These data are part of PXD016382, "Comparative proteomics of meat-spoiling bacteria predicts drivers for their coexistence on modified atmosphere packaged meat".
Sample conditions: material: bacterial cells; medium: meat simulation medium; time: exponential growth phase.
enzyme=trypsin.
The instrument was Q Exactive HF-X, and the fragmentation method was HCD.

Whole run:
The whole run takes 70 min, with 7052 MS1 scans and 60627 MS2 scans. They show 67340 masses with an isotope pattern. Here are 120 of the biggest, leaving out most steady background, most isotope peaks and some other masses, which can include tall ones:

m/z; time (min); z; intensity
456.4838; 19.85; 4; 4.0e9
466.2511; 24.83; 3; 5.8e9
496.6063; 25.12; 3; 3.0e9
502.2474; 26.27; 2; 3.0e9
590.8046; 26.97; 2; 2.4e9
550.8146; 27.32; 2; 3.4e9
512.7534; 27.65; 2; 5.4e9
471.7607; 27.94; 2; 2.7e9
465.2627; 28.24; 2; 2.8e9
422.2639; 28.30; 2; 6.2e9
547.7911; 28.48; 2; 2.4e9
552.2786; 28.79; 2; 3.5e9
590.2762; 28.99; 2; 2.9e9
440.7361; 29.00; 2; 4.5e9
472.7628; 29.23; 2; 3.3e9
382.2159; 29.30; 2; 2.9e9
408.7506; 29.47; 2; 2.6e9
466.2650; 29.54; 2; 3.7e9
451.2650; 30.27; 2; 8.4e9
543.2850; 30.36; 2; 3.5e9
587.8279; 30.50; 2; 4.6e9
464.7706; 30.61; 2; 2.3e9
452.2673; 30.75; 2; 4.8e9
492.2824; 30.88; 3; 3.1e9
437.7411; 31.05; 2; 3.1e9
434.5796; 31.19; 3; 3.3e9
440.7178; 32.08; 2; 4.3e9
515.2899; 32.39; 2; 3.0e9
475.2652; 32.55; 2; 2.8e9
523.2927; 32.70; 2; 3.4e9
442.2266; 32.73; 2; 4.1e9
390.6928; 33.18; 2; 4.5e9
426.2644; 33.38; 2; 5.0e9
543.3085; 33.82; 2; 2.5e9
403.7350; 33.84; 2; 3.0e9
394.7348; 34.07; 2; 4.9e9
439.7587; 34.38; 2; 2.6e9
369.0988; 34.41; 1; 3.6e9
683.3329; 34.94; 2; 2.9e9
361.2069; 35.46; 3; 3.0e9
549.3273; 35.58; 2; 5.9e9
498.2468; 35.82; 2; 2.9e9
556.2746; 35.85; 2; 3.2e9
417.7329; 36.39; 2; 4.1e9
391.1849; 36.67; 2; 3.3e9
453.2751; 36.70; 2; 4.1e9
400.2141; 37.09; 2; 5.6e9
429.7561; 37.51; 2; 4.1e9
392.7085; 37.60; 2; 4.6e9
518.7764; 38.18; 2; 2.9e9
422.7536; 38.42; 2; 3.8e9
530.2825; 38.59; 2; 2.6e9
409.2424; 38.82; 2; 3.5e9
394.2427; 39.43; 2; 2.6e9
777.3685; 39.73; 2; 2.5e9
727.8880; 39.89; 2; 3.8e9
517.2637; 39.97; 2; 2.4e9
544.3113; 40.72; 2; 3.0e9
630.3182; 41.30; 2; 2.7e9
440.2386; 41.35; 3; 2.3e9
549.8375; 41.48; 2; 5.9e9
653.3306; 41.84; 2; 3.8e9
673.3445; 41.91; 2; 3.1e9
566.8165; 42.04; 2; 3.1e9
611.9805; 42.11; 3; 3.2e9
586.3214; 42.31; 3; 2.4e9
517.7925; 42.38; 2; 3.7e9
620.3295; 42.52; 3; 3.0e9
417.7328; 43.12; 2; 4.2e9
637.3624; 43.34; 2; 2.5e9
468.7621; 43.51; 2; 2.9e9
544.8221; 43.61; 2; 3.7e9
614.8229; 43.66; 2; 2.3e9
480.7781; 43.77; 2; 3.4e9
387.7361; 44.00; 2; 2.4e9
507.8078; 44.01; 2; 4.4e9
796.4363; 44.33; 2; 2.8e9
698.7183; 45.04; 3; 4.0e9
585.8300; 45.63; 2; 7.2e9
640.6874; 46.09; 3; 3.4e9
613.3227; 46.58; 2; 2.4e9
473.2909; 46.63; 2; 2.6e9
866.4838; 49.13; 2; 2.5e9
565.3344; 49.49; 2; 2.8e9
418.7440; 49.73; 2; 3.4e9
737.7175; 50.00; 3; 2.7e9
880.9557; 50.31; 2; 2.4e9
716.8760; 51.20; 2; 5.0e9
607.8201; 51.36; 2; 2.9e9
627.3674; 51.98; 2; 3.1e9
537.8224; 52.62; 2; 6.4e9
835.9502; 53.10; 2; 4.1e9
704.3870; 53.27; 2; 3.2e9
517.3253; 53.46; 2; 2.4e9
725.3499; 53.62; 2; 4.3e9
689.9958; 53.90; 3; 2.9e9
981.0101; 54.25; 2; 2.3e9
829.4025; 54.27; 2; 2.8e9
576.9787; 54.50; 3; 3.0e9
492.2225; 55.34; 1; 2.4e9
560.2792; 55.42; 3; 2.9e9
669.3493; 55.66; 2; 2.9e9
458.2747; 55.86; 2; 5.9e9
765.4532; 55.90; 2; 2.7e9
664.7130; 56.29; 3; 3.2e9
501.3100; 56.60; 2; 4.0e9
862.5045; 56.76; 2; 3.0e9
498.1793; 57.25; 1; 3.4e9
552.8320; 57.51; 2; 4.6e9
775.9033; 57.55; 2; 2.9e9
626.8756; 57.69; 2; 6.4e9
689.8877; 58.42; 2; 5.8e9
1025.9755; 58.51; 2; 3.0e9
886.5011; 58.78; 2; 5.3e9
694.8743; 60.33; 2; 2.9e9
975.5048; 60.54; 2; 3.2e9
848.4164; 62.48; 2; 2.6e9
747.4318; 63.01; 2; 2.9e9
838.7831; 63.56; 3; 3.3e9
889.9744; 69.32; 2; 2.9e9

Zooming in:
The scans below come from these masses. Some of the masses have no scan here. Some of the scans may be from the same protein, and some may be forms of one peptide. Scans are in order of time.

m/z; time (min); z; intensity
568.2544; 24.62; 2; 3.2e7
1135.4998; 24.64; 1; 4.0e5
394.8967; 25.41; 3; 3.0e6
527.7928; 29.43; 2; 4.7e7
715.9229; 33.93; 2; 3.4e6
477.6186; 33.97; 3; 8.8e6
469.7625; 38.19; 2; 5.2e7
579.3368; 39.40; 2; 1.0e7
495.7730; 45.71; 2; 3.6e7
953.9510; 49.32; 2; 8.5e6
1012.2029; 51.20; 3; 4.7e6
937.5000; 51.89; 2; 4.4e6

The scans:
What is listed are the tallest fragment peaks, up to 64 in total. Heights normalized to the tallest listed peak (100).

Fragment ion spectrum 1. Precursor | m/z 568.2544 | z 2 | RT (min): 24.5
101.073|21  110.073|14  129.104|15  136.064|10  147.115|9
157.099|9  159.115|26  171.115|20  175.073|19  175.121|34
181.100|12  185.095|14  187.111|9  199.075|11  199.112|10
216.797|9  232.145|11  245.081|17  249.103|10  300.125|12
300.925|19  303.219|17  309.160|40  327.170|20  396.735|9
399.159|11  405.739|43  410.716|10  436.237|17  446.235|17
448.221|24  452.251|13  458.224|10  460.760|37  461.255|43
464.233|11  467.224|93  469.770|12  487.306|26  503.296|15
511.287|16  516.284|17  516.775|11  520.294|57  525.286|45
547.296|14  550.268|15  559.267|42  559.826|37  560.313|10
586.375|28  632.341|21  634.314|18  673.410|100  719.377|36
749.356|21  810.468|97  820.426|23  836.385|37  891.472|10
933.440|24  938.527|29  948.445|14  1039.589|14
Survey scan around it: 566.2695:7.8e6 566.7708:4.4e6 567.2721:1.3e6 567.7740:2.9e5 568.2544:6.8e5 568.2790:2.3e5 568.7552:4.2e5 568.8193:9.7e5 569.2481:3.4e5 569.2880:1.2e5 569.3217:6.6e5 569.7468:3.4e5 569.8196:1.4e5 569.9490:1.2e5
Labelled peaks: y1 at 175.12, y2 at 232.15, y4 at 448.22, y5 at 547.30, y7 at 749.36, y8 at 836.39, y9 at 933.44, y9²⁺ at 467.22, b3 at 300.13, a2 at 175.07
Likeliest peptide: DSPSDSVSEGR
Assignment confidence: very strong
Protein: non-specific serine/threonine protein kinase (C122C_1909, A0ABM9UYV3)

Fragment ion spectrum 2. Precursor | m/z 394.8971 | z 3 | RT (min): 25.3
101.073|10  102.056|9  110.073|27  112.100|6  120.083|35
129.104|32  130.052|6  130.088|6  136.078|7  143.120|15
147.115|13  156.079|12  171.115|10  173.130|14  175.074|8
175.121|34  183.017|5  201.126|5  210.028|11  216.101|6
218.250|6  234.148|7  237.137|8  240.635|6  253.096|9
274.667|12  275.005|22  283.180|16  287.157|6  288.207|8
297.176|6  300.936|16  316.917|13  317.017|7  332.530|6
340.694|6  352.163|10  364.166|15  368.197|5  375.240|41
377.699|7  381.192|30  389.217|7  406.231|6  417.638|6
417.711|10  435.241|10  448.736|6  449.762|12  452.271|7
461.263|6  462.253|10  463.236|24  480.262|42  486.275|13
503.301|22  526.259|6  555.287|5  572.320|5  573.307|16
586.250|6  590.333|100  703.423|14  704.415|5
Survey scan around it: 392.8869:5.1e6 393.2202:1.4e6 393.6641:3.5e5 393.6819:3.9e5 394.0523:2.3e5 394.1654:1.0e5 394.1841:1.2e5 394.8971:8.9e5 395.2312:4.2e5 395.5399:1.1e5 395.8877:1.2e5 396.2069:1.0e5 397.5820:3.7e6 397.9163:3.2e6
Labelled peaks: y1 at 175.12, y2 at 288.21, y3 at 375.24, y4 at 503.30, y5 at 590.33, y6 at 703.42, b3 at 381.19, b4 at 480.26, b4²⁺ at 240.64, b5²⁺ at 297.18, b6²⁺ at 340.69, y4-NH3 at 486.28, y5-H2O at 572.32, y5-NH3 at 573.31, y5-NH3²⁺ at 287.16, b3-NH3 at 364.17, b4-H2O at 462.25, b4-NH3 at 463.24, prec-NH3³⁺ at 389.22, int IS-CO at 173.13, int IS at 201.13, int SQ at 216.10, int HV at 237.14, int DH at 253.10, int DHV at 352.16, immonium Q at 101.07, immonium H at 110.07
Likeliest peptide: KDHVISQSIR
Assignment confidence: very strong
Protein: non-specific serine/threonine protein kinase (C122C_1909, A0ABM9UYV3)

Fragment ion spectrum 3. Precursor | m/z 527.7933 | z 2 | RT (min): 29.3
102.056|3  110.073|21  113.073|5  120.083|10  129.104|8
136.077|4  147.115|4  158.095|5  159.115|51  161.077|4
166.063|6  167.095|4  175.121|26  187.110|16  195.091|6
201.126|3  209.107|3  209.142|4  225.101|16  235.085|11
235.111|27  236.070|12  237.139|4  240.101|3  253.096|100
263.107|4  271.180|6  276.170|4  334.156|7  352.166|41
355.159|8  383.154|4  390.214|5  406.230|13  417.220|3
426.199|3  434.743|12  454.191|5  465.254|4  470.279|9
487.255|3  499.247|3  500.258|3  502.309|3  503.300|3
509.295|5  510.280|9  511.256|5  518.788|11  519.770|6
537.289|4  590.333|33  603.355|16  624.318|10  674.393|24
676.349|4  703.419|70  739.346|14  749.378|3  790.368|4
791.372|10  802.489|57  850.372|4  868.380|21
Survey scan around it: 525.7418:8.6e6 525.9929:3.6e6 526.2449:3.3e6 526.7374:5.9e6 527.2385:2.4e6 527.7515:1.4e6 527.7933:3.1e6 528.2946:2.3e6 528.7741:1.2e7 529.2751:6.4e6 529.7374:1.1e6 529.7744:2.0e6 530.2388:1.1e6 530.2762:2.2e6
Relative to scan 2, the neutral mass is about 128.10 Da lighter. The peaks in common include that scan's y1, y4, y5 and y6. Shifted by that mass: that scan's b3 to 253.10 (b2 here), b4 to 352.17 (b3 here).
Labelled peaks: y1 at 175.12, y4 at 503.30, y5 at 590.33, y6 at 703.42, y7 at 802.49, y8²⁺ at 470.28, b2 at 253.10, b3 at 352.17, b4 at 465.25, y1-NH3 at 158.10, y2-NH3 at 271.18, b2-H2O at 235.09, b3-H2O at 334.16, a2 at 225.10, prec-H2O²⁺ at 518.79, int IS at 201.13, int HV-CO at 209.14, int HV at 237.14, immonium H at 110.07
Likeliest peptide: DHVISQSIR
Assignment confidence: very strong
Protein: non-specific serine/threonine protein kinase (C122C_1909, A0ABM9UYV3)
Apparently also in the isolation window: GMGHATLVDR, 2+, precursor 528.77. Ions: b4 at 383.15, b5 at 454.19, y5 at 603.36, y6 at 674.39

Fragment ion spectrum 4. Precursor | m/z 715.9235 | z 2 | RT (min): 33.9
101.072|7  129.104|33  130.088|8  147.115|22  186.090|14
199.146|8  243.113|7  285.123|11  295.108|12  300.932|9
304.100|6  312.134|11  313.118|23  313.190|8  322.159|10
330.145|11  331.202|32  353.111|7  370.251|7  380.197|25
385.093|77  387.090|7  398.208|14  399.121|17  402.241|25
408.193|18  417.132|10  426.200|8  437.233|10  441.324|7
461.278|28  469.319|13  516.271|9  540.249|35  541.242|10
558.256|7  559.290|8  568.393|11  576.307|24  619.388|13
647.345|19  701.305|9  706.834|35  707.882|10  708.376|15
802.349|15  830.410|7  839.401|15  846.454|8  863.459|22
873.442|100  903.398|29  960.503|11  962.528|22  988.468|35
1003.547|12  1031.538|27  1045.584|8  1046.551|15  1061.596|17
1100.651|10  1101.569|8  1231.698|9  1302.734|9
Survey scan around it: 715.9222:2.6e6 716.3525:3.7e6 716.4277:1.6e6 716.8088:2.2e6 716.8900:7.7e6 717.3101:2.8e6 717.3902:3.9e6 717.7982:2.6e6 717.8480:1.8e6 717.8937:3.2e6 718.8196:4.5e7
Labelled peaks: y1 at 147.12, y3 at 331.20, y9 at 863.46, y10 at 962.53, y11 at 1061.60, y13 at 1231.70, y14 at 1302.73, b4 at 370.25, b5 at 469.32, b6 at 568.39, b12 at 1100.65, y1-H2O at 129.10, y1-NH3 at 130.09, y3-H2O at 313.19, a5 at 441.32
Likeliest peptide: KAGLVVGTVSSTPSK
Assignment confidence: very strong
Protein: non-specific serine/threonine protein kinase (C122C_1909, A0ABM9UYV3)
Apparently also in the isolation window: QGGSIDPEANSNLK, 2+, precursor 715.36. Ions: b2 at 186.09, b3 at 243.11, b4 at 330.15, y4 at 461.28, b6 at 558.26

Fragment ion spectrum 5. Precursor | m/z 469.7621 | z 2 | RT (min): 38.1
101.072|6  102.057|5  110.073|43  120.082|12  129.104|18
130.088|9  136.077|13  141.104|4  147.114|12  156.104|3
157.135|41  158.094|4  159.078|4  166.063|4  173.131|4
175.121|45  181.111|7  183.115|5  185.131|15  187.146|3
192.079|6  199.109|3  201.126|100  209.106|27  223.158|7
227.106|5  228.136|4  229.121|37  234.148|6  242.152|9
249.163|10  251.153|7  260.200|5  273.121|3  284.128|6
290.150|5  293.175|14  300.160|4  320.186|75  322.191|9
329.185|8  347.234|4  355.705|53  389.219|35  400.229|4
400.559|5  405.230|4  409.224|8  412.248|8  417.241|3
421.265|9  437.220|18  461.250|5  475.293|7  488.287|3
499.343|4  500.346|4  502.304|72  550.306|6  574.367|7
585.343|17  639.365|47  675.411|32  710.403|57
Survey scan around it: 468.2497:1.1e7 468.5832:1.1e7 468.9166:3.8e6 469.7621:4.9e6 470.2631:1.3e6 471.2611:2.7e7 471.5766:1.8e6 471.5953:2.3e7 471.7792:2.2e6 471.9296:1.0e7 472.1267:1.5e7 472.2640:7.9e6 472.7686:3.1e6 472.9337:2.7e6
Labelled peaks: y1 at 175.12, y2 at 290.15, y3 at 389.22, y4 at 502.30, y5 at 639.37, y5²⁺ at 320.19, y6 at 710.40, y6²⁺ at 355.71, y7²⁺ at 412.25, b2 at 229.12, b3 at 300.16, b4 at 437.22, b5 at 550.31, y1-NH3 at 158.09, y2-NH3 at 273.12, a2 at 201.13, a4 at 409.22, prec-NH3²⁺ at 461.25, int IA-CO at 157.14, int AH-CO at 181.11, int IA at 185.13, int AH at 209.11, int HI-CO at 223.16, int HI at 251.15, int IAH at 322.19, immonium H at 110.07
Likeliest peptide: DIAHIVDR
Assignment confidence: very strong
Protein: non-specific serine/threonine protein kinase (C122C_1909, A0ABM9UYV3)

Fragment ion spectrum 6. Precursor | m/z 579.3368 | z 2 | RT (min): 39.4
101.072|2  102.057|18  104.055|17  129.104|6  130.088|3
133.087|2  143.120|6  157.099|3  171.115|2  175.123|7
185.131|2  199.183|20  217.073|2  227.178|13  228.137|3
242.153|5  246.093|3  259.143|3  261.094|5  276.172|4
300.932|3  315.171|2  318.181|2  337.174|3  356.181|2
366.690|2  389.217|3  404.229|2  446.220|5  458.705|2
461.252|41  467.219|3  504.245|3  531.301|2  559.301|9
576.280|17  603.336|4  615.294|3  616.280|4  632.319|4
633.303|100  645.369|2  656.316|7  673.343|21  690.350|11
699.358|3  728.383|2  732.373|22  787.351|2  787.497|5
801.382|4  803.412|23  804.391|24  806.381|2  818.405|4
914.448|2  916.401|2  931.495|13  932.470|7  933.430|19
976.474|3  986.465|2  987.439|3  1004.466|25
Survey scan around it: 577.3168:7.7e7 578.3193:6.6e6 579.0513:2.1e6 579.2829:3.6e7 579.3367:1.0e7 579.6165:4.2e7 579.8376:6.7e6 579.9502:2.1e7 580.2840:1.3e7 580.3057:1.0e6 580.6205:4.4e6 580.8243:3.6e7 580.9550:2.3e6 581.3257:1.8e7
Labelled peaks: y3 at 318.18, y4 at 389.22, y5 at 504.25, y7 at 690.35, y8 at 818.41, y9 at 931.50, b2 at 227.18, y1-H2O at 129.10, y1-NH3 at 130.09, y8-NH3 at 801.38, a2 at 199.18, immonium Q at 101.07
Likeliest peptide: IILQSVDANGK
Assignment confidence: strong
Protein: non-specific serine/threonine protein kinase (C122C_1909, A0ABM9UYV3)

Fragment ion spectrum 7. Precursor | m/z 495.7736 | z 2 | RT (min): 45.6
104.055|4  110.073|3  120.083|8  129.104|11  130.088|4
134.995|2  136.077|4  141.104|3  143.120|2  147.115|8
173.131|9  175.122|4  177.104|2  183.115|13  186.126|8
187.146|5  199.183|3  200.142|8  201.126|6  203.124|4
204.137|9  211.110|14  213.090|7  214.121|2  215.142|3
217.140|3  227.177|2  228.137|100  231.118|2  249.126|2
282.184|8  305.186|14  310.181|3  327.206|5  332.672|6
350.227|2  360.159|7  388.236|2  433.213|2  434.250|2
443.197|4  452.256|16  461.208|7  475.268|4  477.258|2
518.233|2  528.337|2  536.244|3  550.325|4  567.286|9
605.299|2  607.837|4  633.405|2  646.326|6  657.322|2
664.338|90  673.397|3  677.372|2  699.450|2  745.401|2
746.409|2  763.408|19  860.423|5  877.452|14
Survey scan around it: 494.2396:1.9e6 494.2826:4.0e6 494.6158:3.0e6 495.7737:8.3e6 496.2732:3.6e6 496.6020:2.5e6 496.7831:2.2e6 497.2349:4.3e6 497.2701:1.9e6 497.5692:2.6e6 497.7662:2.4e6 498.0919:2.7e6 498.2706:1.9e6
Labelled peaks: y1 at 147.12, y2 at 204.14, y3 at 305.19, y4 at 452.26, y5 at 567.29, y6 at 664.34, y6²⁺ at 332.67, y7 at 763.41, y8 at 877.45, b2 at 228.14, b3 at 327.21, y1-H2O at 129.10, y1-NH3 at 130.09, y2-H2O at 186.13, y4-H2O at 434.25, y6-H2O at 646.33, y7-H2O at 745.40, y8-NH3 at 860.42, b2-NH3 at 211.11, b3-NH3 at 310.18, a2 at 200.14, int PD at 213.09, int NV at 214.12, int FT at 249.13, int PDF at 360.16, int PDFT at 461.21, int PDFTG at 518.23, immonium F at 120.08
Likeliest peptide: INVPDFTGK
Assignment confidence: very strong
Protein: non-specific serine/threonine protein kinase (C122C_1909, A0ABM9UYV3)

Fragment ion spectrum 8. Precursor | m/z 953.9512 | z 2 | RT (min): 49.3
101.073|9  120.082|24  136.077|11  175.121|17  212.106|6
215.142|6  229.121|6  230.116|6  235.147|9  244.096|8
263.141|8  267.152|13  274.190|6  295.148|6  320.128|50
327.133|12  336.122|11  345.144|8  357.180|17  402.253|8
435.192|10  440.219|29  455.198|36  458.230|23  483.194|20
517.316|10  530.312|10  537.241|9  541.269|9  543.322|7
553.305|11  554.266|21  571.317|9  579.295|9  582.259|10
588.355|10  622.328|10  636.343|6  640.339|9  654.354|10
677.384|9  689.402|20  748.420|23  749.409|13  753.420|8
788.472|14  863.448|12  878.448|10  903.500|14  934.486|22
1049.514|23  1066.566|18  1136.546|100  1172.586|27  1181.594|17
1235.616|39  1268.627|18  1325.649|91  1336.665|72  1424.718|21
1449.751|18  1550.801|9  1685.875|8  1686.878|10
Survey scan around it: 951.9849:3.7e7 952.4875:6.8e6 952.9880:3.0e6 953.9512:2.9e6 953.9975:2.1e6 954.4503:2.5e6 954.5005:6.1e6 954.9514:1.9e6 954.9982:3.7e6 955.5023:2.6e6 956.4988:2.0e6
Labelled peaks: y1 at 175.12, y4 at 517.32, y5 at 588.36, y6 at 689.40, y7 at 788.47, y8 at 903.50, y9 at 1066.57, y10 at 1181.59, y11 at 1268.63, y12 at 1325.65, y13 at 1424.72, b3 at 320.13, b4 at 483.19, b5 at 582.26, a4 at 455.20, a5 at 554.27, int GDY at 336.12, int GDYV at 435.19, immonium Q at 101.07, immonium F at 120.08, immonium Y at 136.08
Likeliest peptide: FGDYVGSDYDVTATQLR
Assignment confidence: strong
Protein: non-specific serine/threonine protein kinase (C122C_1909, A0ABM9UYV3)

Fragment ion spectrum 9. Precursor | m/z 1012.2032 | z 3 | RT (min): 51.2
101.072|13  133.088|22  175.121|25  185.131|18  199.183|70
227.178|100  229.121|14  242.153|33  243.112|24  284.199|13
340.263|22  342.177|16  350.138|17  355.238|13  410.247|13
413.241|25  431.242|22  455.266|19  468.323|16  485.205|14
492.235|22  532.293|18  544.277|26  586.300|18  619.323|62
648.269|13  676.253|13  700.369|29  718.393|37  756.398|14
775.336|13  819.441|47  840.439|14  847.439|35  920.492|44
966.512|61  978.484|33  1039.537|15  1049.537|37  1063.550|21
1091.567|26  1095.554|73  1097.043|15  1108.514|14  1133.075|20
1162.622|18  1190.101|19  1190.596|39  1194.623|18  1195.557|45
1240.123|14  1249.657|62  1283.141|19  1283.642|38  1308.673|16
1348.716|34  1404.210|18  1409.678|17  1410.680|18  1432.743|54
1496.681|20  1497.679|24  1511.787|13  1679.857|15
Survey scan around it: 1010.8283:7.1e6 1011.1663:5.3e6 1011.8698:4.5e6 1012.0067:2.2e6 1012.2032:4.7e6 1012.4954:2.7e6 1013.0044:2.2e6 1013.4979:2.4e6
Labelled peaks: y1 at 175.12, y4 at 431.24, y5 at 532.29, y6 at 619.32, y7 at 718.39, y8 at 819.44, y9 at 966.51, y10 at 1095.55, y11 at 1194.62, y12 at 1308.67, y20²⁺ at 1039.54, y25²⁺ at 1283.14, b2 at 227.18, b3 at 340.26, b4 at 468.32, a2 at 199.18, int ILQ at 355.24, immonium Q at 101.07, y25²⁺ 13C at 1283.64
Likeliest peptide: IILQSVDAN[Deamidated]GKVDPTATNVEFTVSTGAQR selected as M+2
Assignment confidence: strong
Protein: non-specific serine/threonine protein kinase (C122C_1909, A0ABM9UYV3)

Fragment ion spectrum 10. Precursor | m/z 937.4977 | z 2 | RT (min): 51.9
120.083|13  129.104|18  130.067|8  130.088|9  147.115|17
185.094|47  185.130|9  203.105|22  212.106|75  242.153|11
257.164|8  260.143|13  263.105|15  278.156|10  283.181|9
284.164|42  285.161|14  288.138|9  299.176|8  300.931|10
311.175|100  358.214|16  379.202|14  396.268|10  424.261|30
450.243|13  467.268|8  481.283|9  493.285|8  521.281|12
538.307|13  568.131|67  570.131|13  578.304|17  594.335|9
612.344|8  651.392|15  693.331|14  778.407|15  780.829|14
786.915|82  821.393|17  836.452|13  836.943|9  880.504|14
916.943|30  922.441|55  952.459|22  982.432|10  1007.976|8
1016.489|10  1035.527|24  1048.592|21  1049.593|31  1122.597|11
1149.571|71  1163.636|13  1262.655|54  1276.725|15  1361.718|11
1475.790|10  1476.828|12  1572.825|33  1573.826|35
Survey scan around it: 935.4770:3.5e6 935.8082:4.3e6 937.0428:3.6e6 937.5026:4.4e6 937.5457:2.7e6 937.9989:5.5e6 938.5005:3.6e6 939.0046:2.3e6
Labelled peaks: y1 at 147.12, y2 at 278.16, y3 at 379.20, y4 at 450.24, y5 at 578.30, y6 at 693.33, y7 at 821.39, y8 at 922.44, y9 at 1035.53, y10 at 1149.57, y11 at 1262.66, y12 at 1361.72, y14 at 1572.83, y14²⁺ at 786.92, y15²⁺ at 836.45, b2 at 203.11, b6 at 612.34, y1-H2O at 129.10, y1-NH3 at 130.09, y14-NH3²⁺ at 778.41, b2-H2O at 185.09, b3-H2O at 284.16, b6-H2O at 594.34, int PN at 212.11, int VPN at 311.18, int PNVI at 424.26, int PNVIN at 538.31, int PNVINL at 651.39, y14 13C at 1573.83
Likeliest peptide: TTVPNVINLTQDQATMK
Assignment confidence: very strong
Protein: non-specific serine/threonine protein kinase (C122C_1909, A0ABM9UYV3)

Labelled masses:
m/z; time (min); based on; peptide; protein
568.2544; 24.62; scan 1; DSPSDSVSEGR; non-specific serine/threonine protein kinase (A0ABM9UYV3)
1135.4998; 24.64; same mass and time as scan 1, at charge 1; DSPSDSVSEGR; non-specific serine/threonine protein kinase (A0ABM9UYV3)
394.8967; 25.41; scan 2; KDHVISQSIR; non-specific serine/threonine protein kinase (A0ABM9UYV3)
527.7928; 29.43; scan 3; DHVISQSIR; non-specific serine/threonine protein kinase (A0ABM9UYV3)
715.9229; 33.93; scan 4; KAGLVVGTVSSTPSK; non-specific serine/threonine protein kinase (A0ABM9UYV3)
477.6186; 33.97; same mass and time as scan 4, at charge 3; KAGLVVGTVSSTPSK; non-specific serine/threonine protein kinase (A0ABM9UYV3)
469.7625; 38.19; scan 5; DIAHIVDR; non-specific serine/threonine protein kinase (A0ABM9UYV3)
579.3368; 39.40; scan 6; IILQSVDANGK; non-specific serine/threonine protein kinase (A0ABM9UYV3)
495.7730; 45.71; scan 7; INVPDFTGK; non-specific serine/threonine protein kinase (A0ABM9UYV3)
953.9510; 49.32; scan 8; FGDYVGSDYDVTATQLR; non-specific serine/threonine protein kinase (A0ABM9UYV3)
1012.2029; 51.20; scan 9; IILQSVDAN[Deamidated]GKVDPTATNVEFTVSTGAQR selected as M+2; non-specific serine/threonine protein kinase (A0ABM9UYV3)
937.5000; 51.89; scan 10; TTVPNVINLTQDQATMK; non-specific serine/threonine protein kinase (A0ABM9UYV3)

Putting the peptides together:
- Scans 1, 2, 3, 4, 5, 6, 7, 8, 9 and 10: 10 peptides of non-specific serine/threonine protein kinase (C122C_1909, A0ABM9UYV3). These scans cover residues 339-346, 393-409, 412-426, 463-479, 489-537 and 566-575 of its 636 residues.